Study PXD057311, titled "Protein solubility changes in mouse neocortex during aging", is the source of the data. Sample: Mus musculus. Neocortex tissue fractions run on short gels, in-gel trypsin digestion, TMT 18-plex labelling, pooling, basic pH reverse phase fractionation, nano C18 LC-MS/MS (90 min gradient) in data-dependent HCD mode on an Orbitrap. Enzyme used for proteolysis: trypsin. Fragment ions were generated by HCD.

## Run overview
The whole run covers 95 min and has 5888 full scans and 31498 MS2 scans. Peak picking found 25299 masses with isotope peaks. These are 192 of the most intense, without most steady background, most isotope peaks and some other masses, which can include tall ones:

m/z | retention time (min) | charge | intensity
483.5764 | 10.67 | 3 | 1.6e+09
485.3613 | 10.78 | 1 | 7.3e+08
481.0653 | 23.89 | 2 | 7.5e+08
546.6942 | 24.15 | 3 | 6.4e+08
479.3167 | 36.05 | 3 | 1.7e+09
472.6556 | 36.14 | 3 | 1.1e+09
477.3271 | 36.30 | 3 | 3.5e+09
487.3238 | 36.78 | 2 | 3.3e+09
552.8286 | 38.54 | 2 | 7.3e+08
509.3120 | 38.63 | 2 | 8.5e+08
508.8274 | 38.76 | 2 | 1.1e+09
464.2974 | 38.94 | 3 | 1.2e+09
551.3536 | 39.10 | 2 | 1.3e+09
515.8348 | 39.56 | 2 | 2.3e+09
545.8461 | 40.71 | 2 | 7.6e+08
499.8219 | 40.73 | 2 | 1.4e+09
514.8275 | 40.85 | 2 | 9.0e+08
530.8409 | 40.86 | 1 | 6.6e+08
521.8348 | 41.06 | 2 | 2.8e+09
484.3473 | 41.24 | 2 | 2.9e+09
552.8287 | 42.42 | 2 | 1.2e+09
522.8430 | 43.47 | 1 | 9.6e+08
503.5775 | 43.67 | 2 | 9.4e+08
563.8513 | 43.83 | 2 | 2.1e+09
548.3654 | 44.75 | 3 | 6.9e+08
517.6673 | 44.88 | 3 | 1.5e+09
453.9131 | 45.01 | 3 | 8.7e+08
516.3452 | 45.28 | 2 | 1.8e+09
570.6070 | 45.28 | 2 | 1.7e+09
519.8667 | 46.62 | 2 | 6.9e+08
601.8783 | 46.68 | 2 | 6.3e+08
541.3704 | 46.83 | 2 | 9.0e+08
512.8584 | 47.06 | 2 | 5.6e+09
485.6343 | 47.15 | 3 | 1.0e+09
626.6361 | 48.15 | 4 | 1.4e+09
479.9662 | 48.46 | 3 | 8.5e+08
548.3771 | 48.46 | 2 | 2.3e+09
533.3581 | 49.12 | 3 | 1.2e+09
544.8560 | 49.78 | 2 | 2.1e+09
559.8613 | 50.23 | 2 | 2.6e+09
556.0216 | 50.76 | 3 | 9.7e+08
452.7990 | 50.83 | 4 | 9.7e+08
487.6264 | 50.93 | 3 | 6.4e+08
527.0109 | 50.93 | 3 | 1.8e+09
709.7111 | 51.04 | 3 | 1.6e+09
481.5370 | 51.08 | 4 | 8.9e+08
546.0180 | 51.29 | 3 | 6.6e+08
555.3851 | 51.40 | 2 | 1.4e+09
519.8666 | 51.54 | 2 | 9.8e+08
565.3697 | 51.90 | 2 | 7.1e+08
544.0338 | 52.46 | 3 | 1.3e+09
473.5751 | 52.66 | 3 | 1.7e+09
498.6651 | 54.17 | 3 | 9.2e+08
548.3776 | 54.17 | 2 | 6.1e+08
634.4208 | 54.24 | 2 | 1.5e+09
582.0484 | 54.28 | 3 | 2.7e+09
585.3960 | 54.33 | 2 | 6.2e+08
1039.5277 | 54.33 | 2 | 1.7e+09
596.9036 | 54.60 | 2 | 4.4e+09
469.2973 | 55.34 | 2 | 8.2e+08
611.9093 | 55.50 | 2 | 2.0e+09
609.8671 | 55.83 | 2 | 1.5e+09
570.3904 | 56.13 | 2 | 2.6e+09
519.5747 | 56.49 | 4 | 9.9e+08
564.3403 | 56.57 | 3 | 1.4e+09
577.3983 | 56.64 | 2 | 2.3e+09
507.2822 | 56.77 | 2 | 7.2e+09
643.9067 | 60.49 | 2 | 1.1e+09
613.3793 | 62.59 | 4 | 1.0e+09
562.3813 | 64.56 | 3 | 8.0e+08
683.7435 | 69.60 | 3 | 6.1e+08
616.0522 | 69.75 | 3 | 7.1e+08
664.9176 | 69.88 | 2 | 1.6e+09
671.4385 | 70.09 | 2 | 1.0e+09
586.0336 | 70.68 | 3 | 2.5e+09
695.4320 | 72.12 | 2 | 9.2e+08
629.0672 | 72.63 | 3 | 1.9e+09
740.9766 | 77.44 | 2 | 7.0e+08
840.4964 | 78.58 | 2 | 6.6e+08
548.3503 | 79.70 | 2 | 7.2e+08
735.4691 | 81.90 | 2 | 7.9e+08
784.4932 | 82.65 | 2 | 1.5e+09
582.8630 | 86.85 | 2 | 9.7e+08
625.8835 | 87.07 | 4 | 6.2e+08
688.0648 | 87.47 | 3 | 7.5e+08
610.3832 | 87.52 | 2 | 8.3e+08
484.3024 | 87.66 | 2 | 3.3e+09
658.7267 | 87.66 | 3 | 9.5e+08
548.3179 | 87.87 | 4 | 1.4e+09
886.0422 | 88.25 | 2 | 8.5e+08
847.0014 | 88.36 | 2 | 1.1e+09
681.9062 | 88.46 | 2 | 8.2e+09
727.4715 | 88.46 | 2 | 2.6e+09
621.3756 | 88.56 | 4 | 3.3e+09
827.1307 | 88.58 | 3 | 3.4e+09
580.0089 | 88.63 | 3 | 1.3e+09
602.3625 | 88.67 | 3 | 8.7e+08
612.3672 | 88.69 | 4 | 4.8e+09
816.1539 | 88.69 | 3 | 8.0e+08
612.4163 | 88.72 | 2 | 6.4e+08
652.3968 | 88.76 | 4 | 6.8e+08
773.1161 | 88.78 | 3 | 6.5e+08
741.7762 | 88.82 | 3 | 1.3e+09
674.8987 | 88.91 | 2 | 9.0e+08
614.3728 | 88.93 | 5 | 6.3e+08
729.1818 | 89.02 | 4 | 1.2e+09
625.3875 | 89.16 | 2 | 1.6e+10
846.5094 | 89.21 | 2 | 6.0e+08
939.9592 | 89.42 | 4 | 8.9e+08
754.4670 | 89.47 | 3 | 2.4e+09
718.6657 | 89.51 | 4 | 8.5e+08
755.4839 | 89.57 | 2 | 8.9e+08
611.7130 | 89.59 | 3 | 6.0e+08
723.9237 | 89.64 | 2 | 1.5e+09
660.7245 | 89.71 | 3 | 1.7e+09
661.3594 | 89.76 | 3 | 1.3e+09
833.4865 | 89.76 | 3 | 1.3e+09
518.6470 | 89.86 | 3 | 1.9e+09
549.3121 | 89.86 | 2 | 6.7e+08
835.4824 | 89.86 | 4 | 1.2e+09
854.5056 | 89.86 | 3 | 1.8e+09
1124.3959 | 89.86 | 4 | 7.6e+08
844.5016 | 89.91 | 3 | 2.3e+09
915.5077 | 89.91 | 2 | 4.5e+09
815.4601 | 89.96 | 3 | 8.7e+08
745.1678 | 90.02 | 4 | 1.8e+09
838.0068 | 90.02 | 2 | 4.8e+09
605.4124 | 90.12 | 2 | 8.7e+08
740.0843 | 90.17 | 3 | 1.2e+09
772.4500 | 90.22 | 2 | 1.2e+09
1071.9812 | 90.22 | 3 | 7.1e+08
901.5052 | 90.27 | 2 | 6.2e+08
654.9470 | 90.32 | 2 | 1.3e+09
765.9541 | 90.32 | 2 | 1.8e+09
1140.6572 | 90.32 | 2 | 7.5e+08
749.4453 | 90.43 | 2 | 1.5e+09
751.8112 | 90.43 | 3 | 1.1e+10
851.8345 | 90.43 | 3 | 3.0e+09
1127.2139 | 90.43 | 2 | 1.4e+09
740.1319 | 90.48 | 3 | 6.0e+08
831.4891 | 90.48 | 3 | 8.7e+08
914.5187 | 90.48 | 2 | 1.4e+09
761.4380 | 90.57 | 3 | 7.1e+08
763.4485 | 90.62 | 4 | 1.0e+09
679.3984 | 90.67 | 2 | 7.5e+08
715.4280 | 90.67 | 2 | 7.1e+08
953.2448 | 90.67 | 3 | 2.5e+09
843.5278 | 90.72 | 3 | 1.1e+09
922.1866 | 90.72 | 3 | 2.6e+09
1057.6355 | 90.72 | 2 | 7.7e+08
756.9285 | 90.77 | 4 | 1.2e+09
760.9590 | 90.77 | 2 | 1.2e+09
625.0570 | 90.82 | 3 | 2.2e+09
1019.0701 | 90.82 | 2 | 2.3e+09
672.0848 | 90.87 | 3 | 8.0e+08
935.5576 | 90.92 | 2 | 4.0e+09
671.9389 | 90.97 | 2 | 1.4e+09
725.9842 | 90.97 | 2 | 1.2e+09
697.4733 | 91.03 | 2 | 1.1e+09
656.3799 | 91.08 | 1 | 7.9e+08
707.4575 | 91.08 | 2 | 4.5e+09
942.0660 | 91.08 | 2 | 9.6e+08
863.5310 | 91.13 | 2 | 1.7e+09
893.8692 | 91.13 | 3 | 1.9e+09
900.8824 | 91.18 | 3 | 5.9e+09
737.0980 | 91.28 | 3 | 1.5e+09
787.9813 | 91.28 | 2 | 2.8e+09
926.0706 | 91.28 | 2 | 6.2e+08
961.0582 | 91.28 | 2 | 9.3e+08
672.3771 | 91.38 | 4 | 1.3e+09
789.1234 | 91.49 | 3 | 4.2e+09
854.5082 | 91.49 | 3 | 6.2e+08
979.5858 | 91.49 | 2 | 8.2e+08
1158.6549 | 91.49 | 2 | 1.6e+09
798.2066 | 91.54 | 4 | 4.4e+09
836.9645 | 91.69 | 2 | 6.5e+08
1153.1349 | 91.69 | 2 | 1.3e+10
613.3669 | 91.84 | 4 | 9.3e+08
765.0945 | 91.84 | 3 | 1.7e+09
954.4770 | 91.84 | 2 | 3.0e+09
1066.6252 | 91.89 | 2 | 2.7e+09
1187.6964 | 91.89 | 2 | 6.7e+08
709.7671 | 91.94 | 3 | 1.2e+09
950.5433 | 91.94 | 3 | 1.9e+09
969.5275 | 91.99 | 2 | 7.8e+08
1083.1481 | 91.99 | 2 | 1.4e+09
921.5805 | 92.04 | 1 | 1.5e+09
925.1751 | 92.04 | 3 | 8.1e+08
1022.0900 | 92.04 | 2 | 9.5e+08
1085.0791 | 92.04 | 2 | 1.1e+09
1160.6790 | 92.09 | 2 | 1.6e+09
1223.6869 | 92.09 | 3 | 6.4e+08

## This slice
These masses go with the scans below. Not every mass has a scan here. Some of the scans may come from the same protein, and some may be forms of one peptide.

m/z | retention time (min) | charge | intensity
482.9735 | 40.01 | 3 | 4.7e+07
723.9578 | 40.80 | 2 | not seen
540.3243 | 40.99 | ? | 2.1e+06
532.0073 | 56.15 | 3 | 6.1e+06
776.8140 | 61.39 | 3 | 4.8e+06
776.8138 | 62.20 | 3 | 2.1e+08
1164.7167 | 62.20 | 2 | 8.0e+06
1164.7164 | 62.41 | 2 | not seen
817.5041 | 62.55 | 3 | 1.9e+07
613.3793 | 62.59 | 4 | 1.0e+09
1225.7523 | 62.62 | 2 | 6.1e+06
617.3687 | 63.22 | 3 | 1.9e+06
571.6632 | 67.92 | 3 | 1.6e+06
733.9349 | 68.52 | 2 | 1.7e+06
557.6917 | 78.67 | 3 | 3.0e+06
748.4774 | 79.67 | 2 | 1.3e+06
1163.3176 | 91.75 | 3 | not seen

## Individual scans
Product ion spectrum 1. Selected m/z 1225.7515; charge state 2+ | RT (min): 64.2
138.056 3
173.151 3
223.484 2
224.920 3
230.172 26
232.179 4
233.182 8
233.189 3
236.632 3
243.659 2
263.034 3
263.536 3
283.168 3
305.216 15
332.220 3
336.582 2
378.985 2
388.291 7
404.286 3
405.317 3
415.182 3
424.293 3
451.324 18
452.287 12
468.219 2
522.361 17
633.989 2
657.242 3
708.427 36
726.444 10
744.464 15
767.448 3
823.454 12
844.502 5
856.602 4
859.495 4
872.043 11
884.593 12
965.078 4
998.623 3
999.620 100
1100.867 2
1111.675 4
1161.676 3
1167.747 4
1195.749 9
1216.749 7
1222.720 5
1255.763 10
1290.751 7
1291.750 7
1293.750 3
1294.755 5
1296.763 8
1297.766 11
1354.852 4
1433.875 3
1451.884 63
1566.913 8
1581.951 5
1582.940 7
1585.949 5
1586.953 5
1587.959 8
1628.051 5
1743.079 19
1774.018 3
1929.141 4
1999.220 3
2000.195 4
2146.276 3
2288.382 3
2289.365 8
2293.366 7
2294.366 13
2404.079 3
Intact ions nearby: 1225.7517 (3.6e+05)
Best candidate: [+304.2071]-FK[+304.2071]DPVK[+304.2071]DGEAK[+304.2071]
Confidence in the match: 0.99
Protein: V-type proton ATPase catalytic subunit A (Atp6v1a, P50516)
Fragment ions: 305.22: intact tag | 424.29: a1 | 451.32: y1 | 452.29: b1 | 522.36: y2 | 708.43: y4 | 726.44: y8++ | 744.46: K[+304.2071]DPV internal | 823.45: y5 | 856.60: a2 | 872.04: b7++ | 884.59: b2 | 965.08: b9++ | 999.62: b3 | 1167.75: a5 | 1195.75: b5 | 1216.75: prec-H2O++ | 1255.76: y6 | 1433.88: y8-H2O | 1451.88: y8 | 1566.91: y9 | 1628.05: b6 | 1743.08: b7 | 1929.14: b9 | 1999.22: y10 | 2000.20: b10

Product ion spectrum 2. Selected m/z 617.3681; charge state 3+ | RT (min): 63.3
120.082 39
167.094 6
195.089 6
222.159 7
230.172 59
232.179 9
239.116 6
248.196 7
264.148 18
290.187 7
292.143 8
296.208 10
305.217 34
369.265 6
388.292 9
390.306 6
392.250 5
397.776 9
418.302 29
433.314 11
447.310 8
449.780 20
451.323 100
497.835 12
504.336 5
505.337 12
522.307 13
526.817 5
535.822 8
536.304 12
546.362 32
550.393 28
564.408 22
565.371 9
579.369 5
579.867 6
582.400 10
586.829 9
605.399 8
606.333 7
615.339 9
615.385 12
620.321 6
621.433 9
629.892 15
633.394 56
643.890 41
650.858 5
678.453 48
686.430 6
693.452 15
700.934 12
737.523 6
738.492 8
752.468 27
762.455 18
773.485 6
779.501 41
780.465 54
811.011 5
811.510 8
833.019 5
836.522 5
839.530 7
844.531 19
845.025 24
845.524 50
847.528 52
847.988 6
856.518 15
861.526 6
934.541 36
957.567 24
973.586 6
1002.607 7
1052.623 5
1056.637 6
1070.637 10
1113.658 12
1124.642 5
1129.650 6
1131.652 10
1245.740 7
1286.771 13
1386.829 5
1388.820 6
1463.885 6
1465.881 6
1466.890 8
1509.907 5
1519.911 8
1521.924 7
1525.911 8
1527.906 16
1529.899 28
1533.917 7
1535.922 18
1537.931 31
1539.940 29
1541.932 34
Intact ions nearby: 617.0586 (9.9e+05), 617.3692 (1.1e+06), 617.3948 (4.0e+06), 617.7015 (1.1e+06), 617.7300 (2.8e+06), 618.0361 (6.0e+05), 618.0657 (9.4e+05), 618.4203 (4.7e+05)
Best candidate: [+304.2071]-LQSFPGHTGAVK[+304.2071]
Confidence in the match: 0.99
Protein: WD repeat-containing protein 81 (Wdr81, Q5ND34)
Fragment ions: 120.08: F immonium | 292.14: PGH internal | 305.22: intact tag | 390.31: a1 | 418.30: b1 | 433.31: y1-H2O | 449.78: y6-H2O++ | 451.32: y1 | 526.82: y8-H2O++ | 535.82: y8++ | 536.30: b7++ | 546.36: b2 | 550.39: y2 | 586.83: b8++ | 605.40: a3 | 606.33: b9-H2O++ | 615.34: b9++ | 615.39: b3-H2O | 621.43: y3 | 633.39: b3 | 650.86: b10++ | 678.45: y4 | 752.47: a4 | 762.46: b4-H2O | 779.50: y5 | 780.47: b4 | 934.54: b6 | 973.59: y7 | 1052.62: y8-H2O | 1070.64: y8

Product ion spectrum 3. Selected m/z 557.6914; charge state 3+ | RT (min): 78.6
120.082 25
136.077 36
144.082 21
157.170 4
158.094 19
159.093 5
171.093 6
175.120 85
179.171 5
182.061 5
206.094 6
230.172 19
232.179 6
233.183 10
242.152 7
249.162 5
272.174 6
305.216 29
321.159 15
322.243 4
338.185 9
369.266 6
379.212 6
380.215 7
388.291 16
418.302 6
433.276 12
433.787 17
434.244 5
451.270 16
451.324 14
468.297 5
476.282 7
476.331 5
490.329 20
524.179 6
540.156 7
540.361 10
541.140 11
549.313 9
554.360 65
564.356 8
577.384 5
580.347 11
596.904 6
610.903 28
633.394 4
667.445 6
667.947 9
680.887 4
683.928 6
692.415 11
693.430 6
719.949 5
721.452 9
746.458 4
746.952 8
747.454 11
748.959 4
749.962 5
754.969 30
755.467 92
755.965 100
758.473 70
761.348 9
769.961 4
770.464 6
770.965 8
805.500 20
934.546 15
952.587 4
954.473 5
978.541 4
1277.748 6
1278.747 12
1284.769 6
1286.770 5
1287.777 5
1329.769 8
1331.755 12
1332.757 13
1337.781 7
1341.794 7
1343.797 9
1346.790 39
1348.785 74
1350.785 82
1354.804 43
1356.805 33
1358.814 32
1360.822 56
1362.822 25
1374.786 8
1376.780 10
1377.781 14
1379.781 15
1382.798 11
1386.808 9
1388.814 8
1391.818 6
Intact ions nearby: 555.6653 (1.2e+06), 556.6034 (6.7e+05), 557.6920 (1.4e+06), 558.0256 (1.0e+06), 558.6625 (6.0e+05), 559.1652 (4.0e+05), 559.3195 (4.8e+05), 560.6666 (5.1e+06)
Best candidate: [+304.2071]-K[+304.2071]ELQILYR
Confidence in the match: 0.99
Protein: Kv channel-interacting protein 4 (Kcnip4, Q6PHZ8)
Fragment ions: 136.08: Y immonium | 158.09: y1-NH3 | 175.12: y1 | 305.22: intact tag | 321.16: y2-NH3 | 338.19: y2 | 369.27: b1++ | 433.79: b2++ | 434.24: y3-NH3 | 451.27: y3 | 490.33: b3++ | 554.36: b4++ | 564.36: y4 | 610.90: b5++ | 667.45: b6++ | 667.95: b6++ 13C | 692.42: y5 | 805.50: y6 | 934.55: y7

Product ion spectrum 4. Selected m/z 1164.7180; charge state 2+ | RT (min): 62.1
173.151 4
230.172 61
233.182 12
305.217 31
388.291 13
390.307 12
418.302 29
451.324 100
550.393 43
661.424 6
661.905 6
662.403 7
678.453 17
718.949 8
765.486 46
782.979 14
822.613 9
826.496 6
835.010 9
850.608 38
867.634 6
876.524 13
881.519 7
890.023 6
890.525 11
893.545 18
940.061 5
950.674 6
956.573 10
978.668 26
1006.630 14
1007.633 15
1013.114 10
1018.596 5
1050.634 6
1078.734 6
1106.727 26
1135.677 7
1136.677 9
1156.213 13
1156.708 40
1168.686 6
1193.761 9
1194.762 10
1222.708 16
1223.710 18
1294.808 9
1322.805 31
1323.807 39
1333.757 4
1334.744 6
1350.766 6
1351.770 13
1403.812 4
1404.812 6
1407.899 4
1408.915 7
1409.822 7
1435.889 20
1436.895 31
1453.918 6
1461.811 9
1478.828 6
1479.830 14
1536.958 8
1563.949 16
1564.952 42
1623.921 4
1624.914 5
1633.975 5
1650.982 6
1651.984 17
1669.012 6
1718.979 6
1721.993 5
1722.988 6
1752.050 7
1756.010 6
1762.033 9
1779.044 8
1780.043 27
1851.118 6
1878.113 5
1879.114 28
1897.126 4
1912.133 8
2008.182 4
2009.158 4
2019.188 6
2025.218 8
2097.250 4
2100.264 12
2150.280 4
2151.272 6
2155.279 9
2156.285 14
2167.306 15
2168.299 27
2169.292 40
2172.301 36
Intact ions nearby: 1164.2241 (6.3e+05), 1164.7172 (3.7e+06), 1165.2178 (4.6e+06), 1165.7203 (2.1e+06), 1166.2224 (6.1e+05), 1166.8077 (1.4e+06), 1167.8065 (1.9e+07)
Best candidate: [+304.2071]-LK[+304.2071]QQSELQSQVK[+304.2071]
Confidence in the match: 0.99
Protein: LIM zinc-binding domain-containing Nebulette (Nebl, Q9DC07)
Fragment ions: 305.22: intact tag | 390.31: a1 | 418.30: b1 | 451.32: y1 | 550.39: y2 | 661.42: y3-NH3 | 661.91: b6++ | 662.40: b6++ 13C | 678.45: y3 | 765.49: y4 | 822.61: a2 | 850.61: b2 | 876.52: y5-NH3 | 881.52: b10-NH3++ | 890.02: b10++ | 890.53: b10++ 13C | 893.55: y5 | 950.67: a3 | 978.67: b3 | 1006.63: y6 | 1007.63: y6 13C | 1078.73: a4 | 1106.73: b4 | 1135.68: y7 | 1136.68: y7 13C | 1156.21: prec-NH3++ | 1193.76: b5 | 1194.76: b5 13C | 1222.71: y8 | 1223.71: y8 13C | 1294.81: a6 | 1322.81: b6 | 1323.81: b6 13C | 1350.77: y9 | 1407.90: a7 | 1435.89: b7 | 1436.90: b7 13C | 1461.81: y10-NH3 | 1478.83: y10 | 1563.95: b8 | 1650.98: b9 | 1779.04: b10 | 1878.11: b11

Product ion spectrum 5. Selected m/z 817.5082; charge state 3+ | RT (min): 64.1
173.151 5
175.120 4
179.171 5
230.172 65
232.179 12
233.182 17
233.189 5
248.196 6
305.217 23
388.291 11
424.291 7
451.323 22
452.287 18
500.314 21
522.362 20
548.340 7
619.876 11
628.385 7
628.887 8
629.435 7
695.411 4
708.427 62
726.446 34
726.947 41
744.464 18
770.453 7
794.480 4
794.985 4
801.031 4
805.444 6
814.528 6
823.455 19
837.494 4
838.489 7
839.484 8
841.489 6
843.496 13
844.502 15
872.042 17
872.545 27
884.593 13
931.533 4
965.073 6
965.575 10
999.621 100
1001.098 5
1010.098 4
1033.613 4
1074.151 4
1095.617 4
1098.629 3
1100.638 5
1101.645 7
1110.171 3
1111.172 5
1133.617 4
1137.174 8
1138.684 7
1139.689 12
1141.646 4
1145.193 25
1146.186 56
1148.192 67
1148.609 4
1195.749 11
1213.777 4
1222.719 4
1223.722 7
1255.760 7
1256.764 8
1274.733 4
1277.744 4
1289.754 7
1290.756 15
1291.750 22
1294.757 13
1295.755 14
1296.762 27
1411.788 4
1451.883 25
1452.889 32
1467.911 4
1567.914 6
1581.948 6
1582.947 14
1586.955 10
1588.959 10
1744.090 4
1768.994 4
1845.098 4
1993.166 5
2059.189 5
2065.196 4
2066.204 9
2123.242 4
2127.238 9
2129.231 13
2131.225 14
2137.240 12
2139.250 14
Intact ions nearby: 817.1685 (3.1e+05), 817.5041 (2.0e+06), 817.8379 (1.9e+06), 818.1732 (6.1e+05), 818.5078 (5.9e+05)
The same neutral mass as scan 1, at another charge and at about the same time. Shared peaks include scan 1's b9++, y1, y2, y4, y5, y6, y8 and y8++.
Best candidate: [+304.2071]-FK[+304.2071]DPVK[+304.2071]DGEAK[+304.2071]
Confidence in the match: 0.90
Protein: V-type proton ATPase catalytic subunit A (Atp6v1a, P50516)
Fragment ions: 305.22: intact tag | 424.29: a1 | 451.32: y1 | 452.29: b1 | 500.31: b3++ | 522.36: y2 | 619.88: y6-NH3++ | 628.39: y6++ | 628.89: y6++ 13C | 629.44: PVK[+304.2071] internal | 708.43: y4 | 726.45: y8++ | 726.95: y8++ 13C | 744.46: K[+304.2071]DPV internal | 805.44: y5-H2O | 814.53: b6++ | 823.46: y5 | 872.04: b7++ | 872.55: b7++ 13C | 884.59: b2 | 965.07: b9++ | 965.58: b9++ 13C | 999.62: b3 | 1195.75: b5 | 1255.76: y6 | 1256.76: y6 13C | 1451.88: y8 | 1452.89: y8 13C

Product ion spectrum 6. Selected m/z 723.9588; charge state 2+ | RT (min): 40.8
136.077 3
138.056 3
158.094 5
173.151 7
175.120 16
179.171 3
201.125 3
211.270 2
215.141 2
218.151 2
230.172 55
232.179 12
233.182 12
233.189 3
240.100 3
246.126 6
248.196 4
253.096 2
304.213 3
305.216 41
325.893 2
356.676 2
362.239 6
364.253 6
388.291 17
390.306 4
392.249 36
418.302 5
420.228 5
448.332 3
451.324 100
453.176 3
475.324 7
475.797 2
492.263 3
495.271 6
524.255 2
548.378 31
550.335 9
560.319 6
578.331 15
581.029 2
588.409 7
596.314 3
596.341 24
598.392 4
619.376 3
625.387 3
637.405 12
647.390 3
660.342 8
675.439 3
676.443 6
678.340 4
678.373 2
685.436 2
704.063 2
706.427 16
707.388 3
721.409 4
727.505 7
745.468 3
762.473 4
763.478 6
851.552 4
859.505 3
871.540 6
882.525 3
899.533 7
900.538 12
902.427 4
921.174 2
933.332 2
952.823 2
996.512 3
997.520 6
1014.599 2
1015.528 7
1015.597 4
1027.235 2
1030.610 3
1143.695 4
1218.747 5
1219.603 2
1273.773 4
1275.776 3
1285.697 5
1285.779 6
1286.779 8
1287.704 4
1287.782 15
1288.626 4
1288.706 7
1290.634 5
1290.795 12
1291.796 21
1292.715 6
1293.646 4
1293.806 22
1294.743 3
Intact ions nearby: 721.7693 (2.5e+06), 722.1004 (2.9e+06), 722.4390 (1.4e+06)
Best candidate: [+304.2071]-GILSSHPK[+304.2071]
Confidence in the match: 0.99
Protein: OCIA domain-containing protein 1 (Ociad1, Q9CRD0)
Fragment ions: 305.22: intact tag | 362.24: b1 | 451.32: y1 | 475.32: b2 | 548.38: y2 | 588.41: b3 | 675.44: b4 | 685.44: y3 | 762.47: b5 | 859.51: y5 | 871.54: a6 | 899.53: b6

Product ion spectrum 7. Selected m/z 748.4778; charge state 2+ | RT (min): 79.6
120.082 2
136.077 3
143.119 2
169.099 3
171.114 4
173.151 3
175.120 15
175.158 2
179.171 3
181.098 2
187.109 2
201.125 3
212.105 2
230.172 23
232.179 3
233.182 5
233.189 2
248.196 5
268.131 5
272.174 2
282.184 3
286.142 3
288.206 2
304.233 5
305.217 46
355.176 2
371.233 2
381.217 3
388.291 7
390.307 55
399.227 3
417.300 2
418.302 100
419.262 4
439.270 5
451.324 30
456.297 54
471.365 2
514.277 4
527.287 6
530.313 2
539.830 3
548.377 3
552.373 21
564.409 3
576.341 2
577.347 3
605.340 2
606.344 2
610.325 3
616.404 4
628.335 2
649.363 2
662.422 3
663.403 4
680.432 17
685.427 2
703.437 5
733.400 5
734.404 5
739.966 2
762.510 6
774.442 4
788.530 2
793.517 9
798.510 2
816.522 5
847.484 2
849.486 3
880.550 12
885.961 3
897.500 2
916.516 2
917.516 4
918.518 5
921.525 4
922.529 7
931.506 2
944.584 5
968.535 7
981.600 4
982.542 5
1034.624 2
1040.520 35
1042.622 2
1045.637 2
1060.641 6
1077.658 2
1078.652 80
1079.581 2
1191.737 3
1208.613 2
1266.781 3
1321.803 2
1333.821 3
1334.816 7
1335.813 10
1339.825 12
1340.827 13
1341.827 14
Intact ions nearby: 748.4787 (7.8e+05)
Best candidate: [+304.2071]-IPTSLQTK[+304.2071]
Confidence in the match: 0.99
Protein: Pannexin-1 (Panx1, Q9JIP4)
Fragment ions: 201.13: SL internal | 268.13: PTS-H2O internal | 286.14: PTS internal | 305.22: intact tag | 390.31: a1 | 399.23: PTSL internal | 418.30: b1 | 451.32: y1 | 527.29: PTSLQ internal | 539.83: y7++ | 552.37: y2 | 616.40: b3 | 628.34: PTSLQT internal | 662.42: y3-H2O | 663.40: y3-NH3 | 680.43: y3 | 685.43: b4-H2O | 703.44: b4 | 739.97: prec-NH3++ | 788.53: a5 | 793.52: y4 | 798.51: b5-H2O | 816.52: b5 | 880.55: y5 | 944.58: b6 | 981.60: y6 | 1045.64: b7 | 1060.64: y7-H2O | 1078.65: y7

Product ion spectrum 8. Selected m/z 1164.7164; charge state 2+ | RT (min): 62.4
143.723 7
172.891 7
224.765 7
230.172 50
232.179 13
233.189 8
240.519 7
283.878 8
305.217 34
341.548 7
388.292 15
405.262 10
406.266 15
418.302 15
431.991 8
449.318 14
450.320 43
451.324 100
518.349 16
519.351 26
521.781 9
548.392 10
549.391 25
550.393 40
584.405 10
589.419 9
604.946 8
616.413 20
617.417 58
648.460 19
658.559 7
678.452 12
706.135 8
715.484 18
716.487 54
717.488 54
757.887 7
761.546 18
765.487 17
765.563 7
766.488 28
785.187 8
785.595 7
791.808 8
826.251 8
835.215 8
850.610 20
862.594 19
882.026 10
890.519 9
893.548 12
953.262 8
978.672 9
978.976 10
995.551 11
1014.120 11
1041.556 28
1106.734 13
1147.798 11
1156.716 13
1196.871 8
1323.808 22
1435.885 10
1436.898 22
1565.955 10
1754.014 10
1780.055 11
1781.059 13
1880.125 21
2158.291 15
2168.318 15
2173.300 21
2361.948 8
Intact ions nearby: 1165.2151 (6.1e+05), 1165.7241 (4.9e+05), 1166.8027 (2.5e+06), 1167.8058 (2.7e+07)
Same precursor as scan 4 and at about the same time. The peaks in common include that scan's b3, b4, b7, y1, y2, y3, y4 and y5.
Best candidate: [+304.2071]-LK[+304.2071]QQSELQSQVK[+304.2071]
Confidence in the match: 0.99
Protein: LIM zinc-binding domain-containing Nebulette (Nebl, Q9DC07)
Fragment ions: 305.22: intact tag | 418.30: b1 | 451.32: y1 | 550.39: y2 | 678.45: y3 | 765.49: y4 | 850.61: b2 | 893.55: y5 | 978.67: b3 | 1106.73: b4 | 1435.89: b7

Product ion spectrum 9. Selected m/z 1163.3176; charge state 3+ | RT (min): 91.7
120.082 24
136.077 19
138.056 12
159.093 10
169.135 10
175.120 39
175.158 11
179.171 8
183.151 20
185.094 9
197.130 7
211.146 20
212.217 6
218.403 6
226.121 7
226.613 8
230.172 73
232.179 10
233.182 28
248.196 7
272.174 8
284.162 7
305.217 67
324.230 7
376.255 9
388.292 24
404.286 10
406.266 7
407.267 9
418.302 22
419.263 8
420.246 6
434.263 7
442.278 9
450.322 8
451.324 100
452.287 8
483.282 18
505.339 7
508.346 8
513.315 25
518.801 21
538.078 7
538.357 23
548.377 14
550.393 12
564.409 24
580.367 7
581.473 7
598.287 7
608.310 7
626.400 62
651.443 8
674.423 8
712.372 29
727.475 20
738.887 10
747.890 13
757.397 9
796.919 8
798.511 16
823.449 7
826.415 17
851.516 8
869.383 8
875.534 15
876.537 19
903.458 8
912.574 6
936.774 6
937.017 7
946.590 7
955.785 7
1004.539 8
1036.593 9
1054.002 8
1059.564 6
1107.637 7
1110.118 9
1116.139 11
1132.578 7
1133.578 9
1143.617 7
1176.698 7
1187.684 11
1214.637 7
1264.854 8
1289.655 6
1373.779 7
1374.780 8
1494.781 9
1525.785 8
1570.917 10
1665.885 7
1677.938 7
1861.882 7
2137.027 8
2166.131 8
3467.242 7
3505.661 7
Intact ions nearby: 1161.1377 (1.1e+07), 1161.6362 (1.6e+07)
Best candidate: [+304.2071]-HALPAGGGAAGSGDAPLLTPVSVQNFAYLK[+304.2071]
Confidence in the match: 0.99
Protein: T-complex protein 11-like protein 1 (Tcp11l1, Q8BTG3)
Fragment ions: 120.08: F immonium | 136.08: Y immonium | 226.12: PAG internal | 284.16: PVS internal | 305.22: intact tag | 324.23: PLL internal | 442.28: b1 | 451.32: y1 | 483.28: b8++ | 513.32: b2 | 518.80: b9++ | 564.41: y2 | 626.40: b3 | 712.37: b14++ | 727.48: y3 | 738.89: b15-H2O++ | 747.89: b15++ | 798.51: y4 | 851.52: b6 | 1036.59: b9 | 1107.64: b10 | 1187.68: y7 | 1373.78: y9 | 1374.78: y9 13C | 1494.78: b15

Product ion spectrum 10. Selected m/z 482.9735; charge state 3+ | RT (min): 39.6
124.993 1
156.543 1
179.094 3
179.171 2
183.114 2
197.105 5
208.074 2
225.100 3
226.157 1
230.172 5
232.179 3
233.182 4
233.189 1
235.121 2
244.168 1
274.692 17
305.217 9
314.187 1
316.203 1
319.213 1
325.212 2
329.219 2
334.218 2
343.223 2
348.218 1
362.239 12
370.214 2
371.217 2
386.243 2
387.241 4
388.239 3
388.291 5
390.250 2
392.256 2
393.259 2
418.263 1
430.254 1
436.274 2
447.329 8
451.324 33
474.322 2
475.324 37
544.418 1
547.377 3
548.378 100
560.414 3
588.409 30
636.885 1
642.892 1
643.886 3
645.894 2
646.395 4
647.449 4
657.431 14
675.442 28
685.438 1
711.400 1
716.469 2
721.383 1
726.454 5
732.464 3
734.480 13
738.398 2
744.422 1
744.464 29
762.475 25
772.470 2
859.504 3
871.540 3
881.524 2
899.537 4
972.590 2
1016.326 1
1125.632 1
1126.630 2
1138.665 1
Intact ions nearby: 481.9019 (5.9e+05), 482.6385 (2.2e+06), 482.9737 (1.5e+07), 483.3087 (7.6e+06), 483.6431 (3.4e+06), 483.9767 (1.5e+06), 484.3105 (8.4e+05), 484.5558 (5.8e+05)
The same neutral mass as scan 6, in a different charge state. The peaks in common include scan 6's b3, b4, b5, b6, y1, y2, y3 and y5.
Best candidate: [+304.2071]-GILSSHPK[+304.2071]
Confidence in the match: 0.99
Protein: OCIA domain-containing protein 1 (Ociad1, Q9CRD0)
Fragment ions: 197.11: SH-CO internal | 225.10: SH internal | 235.12: HP internal | 274.69: y2++ | 305.22: intact tag | 343.22: y3++ | 362.24: b1 | 430.25: y5++ | 447.33: a2 | 451.32: y1 | 475.32: b2 | 548.38: y2 | 560.41: a3 | 588.41: b3 | 647.45: a4 | 657.43: b4-H2O | 675.44: b4 | 685.44: y3 | 734.48: a5 | 744.46: b5-H2O | 762.48: b5 | 772.47: y4 | 859.50: y5 | 871.54: a6 | 881.52: b6-H2O | 899.54: b6 | 972.59: y6

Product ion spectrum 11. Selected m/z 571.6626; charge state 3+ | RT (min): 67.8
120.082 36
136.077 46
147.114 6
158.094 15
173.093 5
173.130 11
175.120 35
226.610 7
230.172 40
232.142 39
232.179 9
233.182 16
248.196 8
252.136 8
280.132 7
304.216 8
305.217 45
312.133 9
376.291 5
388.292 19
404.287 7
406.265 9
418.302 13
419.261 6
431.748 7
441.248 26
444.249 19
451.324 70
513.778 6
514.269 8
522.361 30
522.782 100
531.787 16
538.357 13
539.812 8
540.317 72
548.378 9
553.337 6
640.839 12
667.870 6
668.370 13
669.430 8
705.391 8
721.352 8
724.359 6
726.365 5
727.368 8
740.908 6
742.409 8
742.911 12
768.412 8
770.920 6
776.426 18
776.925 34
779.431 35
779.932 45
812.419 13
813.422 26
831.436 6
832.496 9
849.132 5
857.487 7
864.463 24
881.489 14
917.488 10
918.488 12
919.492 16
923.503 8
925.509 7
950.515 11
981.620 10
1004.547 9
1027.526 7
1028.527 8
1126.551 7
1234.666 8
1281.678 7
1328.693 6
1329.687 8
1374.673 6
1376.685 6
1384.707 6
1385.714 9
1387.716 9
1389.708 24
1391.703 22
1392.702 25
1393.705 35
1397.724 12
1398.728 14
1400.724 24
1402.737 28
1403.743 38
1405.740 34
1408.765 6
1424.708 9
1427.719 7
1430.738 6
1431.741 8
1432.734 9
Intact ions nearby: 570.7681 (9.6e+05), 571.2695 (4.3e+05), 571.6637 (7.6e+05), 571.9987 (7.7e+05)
Best candidate: [+304.2071]-TFRGDYFAK[+304.2071]
Confidence in the match: 0.99
Protein: Nectin-3 (Nectin3, Q9JLB9)
Fragment ions: 120.08: F immonium | 136.08: Y immonium | 305.22: intact tag | 406.27: b1 | 441.25: b5++ | 451.32: y1 | 513.78: b6-H2O++ | 514.27: b6-NH3++ | 522.36: y2 | 522.78: b6++ | 553.34: b2 | 669.43: y3 | 832.50: y4 | 864.46: b5-NH3 | 881.49: b5 | 1004.55: y6 | 1027.53: b6-NH3 | 1028.53: b6-NH3 13C

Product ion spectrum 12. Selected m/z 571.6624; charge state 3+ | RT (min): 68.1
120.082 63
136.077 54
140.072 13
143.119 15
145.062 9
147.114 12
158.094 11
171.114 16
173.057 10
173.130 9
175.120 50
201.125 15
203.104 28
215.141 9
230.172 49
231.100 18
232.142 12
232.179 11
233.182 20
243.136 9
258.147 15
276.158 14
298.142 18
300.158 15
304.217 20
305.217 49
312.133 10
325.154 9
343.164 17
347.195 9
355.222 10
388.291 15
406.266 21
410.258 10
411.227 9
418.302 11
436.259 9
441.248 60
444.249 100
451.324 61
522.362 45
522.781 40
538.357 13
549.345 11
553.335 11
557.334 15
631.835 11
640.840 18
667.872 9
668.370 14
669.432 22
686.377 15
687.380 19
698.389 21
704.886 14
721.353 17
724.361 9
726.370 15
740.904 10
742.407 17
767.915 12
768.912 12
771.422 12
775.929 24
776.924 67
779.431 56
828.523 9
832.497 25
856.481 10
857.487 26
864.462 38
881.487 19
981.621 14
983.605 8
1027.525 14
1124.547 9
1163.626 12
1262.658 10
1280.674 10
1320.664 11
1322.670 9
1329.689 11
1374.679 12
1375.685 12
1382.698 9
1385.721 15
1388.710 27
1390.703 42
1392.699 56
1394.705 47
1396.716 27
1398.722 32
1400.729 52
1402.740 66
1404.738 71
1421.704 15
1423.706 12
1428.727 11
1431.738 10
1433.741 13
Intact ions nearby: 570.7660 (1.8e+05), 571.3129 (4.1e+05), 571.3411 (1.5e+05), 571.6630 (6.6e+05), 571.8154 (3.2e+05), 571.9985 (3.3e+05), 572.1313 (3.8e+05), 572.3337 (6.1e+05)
Same precursor as scan 11 and at about the same time. The peaks in common include that scan's b2, b5, b5++, b6++, y1, y2, y3 and y4.
Best candidate: [+304.2071]-TFRGDYFAK[+304.2071]
Confidence in the match: 0.99
Protein: Nectin-3 (Nectin3, Q9JLB9)
Fragment ions: 120.08: F immonium | 136.08: Y immonium | 305.22: intact tag | 355.22: b3++ | 406.27: b1 | 441.25: b5++ | 451.32: y1 | 522.36: y2 | 522.78: b6++ | 553.34: b2 | 631.84: b8++ | 669.43: y3 | 832.50: y4 | 864.46: b5-NH3 | 881.49: b5 | 1027.53: b6-NH3 | 1262.66: b8

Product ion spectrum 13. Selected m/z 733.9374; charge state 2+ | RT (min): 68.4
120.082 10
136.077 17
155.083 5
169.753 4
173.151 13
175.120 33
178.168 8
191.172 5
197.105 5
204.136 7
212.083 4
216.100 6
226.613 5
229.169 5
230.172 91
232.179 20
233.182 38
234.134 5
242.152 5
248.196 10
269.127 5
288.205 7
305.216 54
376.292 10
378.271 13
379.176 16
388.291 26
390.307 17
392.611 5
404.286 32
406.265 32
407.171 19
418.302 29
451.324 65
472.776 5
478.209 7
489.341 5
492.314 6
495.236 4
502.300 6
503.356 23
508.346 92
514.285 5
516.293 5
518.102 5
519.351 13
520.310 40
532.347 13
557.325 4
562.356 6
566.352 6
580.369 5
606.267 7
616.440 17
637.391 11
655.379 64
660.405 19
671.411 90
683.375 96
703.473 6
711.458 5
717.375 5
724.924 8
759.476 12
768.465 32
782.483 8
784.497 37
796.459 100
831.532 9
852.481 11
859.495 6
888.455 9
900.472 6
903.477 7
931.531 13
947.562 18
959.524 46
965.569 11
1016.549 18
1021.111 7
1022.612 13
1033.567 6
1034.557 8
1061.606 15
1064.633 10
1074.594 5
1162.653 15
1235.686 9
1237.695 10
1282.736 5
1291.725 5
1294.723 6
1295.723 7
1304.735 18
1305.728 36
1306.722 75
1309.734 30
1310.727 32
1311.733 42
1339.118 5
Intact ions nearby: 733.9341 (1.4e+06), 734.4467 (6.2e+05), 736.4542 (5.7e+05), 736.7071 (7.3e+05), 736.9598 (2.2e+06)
Best candidate: [+304.2071]-TNYLYGK[+304.2071]
Confidence in the match: 0.99
Protein: Neuronal pentraxin-2 (Nptx2, O70340)
Fragment ions: 136.08: Y immonium | 305.22: intact tag | 378.27: a1 | 406.27: b1 | 451.32: y1 | 492.31: a2 | 502.30: b2-H2O | 508.35: y2 | 520.31: b2 | 655.38: a3 | 671.41: y3 | 683.38: b3 | 724.92: prec-H2O++ | 768.47: a4 | 784.50: y4 | 796.46: b4 | 931.53: a5 | 947.56: y5 | 959.52: b5 | 1016.55: b6 | 1061.61: y6

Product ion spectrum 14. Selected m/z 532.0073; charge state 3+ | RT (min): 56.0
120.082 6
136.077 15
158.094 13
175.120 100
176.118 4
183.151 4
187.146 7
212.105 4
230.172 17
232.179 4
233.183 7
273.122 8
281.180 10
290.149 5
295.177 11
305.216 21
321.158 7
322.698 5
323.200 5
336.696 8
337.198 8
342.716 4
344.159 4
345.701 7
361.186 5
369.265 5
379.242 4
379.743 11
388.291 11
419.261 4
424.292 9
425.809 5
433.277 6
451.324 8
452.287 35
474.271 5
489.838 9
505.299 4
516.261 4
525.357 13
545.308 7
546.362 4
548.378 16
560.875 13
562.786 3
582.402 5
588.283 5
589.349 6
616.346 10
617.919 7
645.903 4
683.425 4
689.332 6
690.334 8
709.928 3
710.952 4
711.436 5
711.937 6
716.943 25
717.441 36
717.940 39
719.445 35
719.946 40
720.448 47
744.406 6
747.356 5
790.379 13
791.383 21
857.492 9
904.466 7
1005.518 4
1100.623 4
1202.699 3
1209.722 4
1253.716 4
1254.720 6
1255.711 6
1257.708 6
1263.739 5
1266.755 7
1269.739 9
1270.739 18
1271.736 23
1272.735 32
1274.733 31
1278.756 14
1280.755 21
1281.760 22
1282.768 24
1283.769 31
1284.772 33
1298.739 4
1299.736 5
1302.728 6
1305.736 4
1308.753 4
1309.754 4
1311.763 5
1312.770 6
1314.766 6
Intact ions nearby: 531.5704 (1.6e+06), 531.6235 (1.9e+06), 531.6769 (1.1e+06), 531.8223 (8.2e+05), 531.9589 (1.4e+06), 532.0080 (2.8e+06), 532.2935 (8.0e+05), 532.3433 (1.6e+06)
Best candidate: [+304.2071]-K[+304.2071]LQAALADR
Confidence in the match: 0.99
Protein: Disintegrin and metalloproteinase domain-containing protein 15 (Adam15, O88839)
Fragment ions: 158.09: y1-NH3 | 175.12: y1 | 273.12: y2-NH3 | 290.15: y2 | 305.22: intact tag | 344.16: y3-NH3 | 361.19: y3 | 369.27: b1++ | 425.81: b2++ | 474.27: y4 | 489.84: b3++ | 525.36: b4++ | 545.31: y5 | 560.88: b5++ | 616.35: y6 | 744.41: y7 | 857.49: y8

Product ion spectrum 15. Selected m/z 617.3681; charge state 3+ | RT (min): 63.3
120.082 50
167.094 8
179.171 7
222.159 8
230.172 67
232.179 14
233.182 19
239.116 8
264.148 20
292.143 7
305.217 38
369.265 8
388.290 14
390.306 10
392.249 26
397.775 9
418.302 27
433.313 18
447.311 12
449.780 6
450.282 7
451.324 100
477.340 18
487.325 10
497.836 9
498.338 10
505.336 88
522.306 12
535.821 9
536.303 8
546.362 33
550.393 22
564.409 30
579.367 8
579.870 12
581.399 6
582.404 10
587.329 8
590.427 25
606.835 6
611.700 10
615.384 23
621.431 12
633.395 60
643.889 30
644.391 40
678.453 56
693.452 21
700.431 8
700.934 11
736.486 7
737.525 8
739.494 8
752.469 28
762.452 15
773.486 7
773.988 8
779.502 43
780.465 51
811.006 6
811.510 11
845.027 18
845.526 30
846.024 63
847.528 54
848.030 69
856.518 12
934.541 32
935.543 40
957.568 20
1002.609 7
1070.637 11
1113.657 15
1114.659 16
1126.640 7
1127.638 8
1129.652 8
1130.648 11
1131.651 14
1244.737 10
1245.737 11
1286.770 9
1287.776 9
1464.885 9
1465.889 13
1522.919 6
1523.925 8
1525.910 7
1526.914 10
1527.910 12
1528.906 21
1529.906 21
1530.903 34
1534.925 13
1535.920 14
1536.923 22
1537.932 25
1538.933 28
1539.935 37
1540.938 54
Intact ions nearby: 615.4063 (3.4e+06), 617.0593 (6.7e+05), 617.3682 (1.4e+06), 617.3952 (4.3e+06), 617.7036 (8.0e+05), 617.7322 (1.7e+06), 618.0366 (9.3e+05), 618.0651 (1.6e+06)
Same precursor as scan 2 and at about the same time. Shared peaks include that scan's b7++, y1, y2, y3, y4, y5, y8 and y8++.
Best candidate: [+304.2071]-LQSFPGHTGAVK[+304.2071]
Confidence in the match: 0.99
Protein: WD repeat-containing protein 81 (Wdr81, Q5ND34)
Fragment ions: 120.08: F immonium | 292.14: PGH internal | 305.22: intact tag | 390.31: a1 | 418.30: b1 | 433.31: y1-H2O | 449.78: y6-H2O++ | 450.28: y6-H2O++ 13C | 451.32: y1 | 535.82: y8++ | 536.30: b7++ | 546.36: b2 | 550.39: y2 | 611.70: prec-NH3+++ | 615.38: b3-H2O | 621.43: y3 | 633.40: b3 | 678.45: y4 | 752.47: a4 | 762.45: b4-H2O | 779.50: y5 | 780.47: b4 | 934.54: b6 | 1070.64: y8

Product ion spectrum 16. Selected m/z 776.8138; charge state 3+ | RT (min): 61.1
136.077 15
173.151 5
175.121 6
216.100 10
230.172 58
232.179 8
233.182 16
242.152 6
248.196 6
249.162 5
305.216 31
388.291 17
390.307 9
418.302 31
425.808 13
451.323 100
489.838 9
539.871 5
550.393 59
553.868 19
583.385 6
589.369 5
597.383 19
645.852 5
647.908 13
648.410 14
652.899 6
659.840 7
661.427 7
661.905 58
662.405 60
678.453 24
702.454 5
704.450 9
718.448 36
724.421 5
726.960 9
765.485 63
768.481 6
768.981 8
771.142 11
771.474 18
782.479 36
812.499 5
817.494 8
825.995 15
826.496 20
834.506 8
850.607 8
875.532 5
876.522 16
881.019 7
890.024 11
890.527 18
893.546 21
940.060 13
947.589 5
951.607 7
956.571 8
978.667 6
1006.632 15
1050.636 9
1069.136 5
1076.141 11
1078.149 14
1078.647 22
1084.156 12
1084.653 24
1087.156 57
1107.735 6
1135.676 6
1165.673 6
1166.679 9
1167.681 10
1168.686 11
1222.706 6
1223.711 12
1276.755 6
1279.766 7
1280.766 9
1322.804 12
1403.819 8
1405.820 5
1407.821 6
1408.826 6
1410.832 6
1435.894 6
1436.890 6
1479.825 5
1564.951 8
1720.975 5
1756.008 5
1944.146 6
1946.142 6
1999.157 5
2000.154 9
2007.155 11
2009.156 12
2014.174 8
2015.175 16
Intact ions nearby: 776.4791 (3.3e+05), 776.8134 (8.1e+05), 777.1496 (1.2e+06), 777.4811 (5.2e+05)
Same neutral mass as scan 8, at another charge. The peaks in common include scan 8's b2, b3, b7, y1, y2, y3, y4 and y5.
Best candidate: [+304.2071]-LK[+304.2071]QQSELQSQVK[+304.2071]
Confidence in the match: 0.99
Protein: LIM zinc-binding domain-containing Nebulette (Nebl, Q9DC07)
Fragment ions: 216.10: QS internal | 242.15: LQ internal | 305.22: intact tag | 390.31: a1 | 418.30: b1 | 425.81: b2++ | 451.32: y1 | 489.84: b3++ | 550.39: y2 | 553.87: b4++ | 597.38: b5++ | 652.90: b6-H2O++ | 661.43: y3-NH3 | 661.91: b6++ | 662.41: b6++ 13C | 678.45: y3 | 718.45: b7++ | 765.49: y4 | 771.14: prec-NH3+++ | 771.47: prec-NH3+++ 13C | 782.48: b8++ | 826.00: b9++ | 826.50: b9++ 13C | 850.61: b2 | 875.53: y5-H2O | 876.52: y5-NH3 | 881.02: b10-H2O++ | 890.02: b10++ | 890.53: b10++ 13C | 893.55: y5 | 978.67: b3 | 1006.63: y6 | 1135.68: y7 | 1222.71: y8 | 1322.80: b6 | 1435.89: b7 | 1436.89: b7 13C

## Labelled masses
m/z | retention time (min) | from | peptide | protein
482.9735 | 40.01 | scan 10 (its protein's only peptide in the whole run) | [+304.2071]-GILSSHPK[+304.2071] | Ociad1 (rests on one peptide)
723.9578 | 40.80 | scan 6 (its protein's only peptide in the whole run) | [+304.2071]-GILSSHPK[+304.2071] | Ociad1 (rests on one peptide)
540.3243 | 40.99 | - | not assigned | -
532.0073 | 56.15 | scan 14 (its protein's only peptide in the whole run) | [+304.2071]-K[+304.2071]LQAALADR | Adam15 (rests on one peptide)
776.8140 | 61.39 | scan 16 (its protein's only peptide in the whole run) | [+304.2071]-LK[+304.2071]QQSELQSQVK[+304.2071] | Nebl (rests on one peptide)
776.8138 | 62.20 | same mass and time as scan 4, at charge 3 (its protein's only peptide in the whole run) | [+304.2071]-LK[+304.2071]QQSELQSQVK[+304.2071] | Nebl (rests on one peptide)
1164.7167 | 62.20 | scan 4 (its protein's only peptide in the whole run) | [+304.2071]-LK[+304.2071]QQSELQSQVK[+304.2071] | Nebl (rests on one peptide)
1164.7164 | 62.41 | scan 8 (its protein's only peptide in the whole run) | [+304.2071]-LK[+304.2071]QQSELQSQVK[+304.2071] | Nebl (rests on one peptide)
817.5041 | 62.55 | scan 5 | [+304.2071]-FK[+304.2071]DPVK[+304.2071]DGEAK[+304.2071] | Atp6v1a
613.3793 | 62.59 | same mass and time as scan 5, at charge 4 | [+304.2071]-FK[+304.2071]DPVK[+304.2071]DGEAK[+304.2071] | Atp6v1a
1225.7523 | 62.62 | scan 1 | [+304.2071]-FK[+304.2071]DPVK[+304.2071]DGEAK[+304.2071] | Atp6v1a
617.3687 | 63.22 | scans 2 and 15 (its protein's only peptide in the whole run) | [+304.2071]-LQSFPGHTGAVK[+304.2071] | Wdr81 (rests on one peptide)
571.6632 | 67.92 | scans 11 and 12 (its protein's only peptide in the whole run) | [+304.2071]-TFRGDYFAK[+304.2071] | Nectin3 (rests on one peptide)
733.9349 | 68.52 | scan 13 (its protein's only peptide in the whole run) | [+304.2071]-TNYLYGK[+304.2071] | Nptx2 (rests on one peptide)
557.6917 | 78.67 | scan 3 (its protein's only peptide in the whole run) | [+304.2071]-K[+304.2071]ELQILYR | Kcnip4 (rests on one peptide)
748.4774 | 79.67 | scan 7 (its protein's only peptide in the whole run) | [+304.2071]-IPTSLQTK[+304.2071] | Panx1 (rests on one peptide)
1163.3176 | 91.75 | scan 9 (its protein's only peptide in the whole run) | [+304.2071]-HALPAGGGAAGSGDAPLLTPVSVQNFAYLK[+304.2071] | Tcp11l1 (rests on one peptide)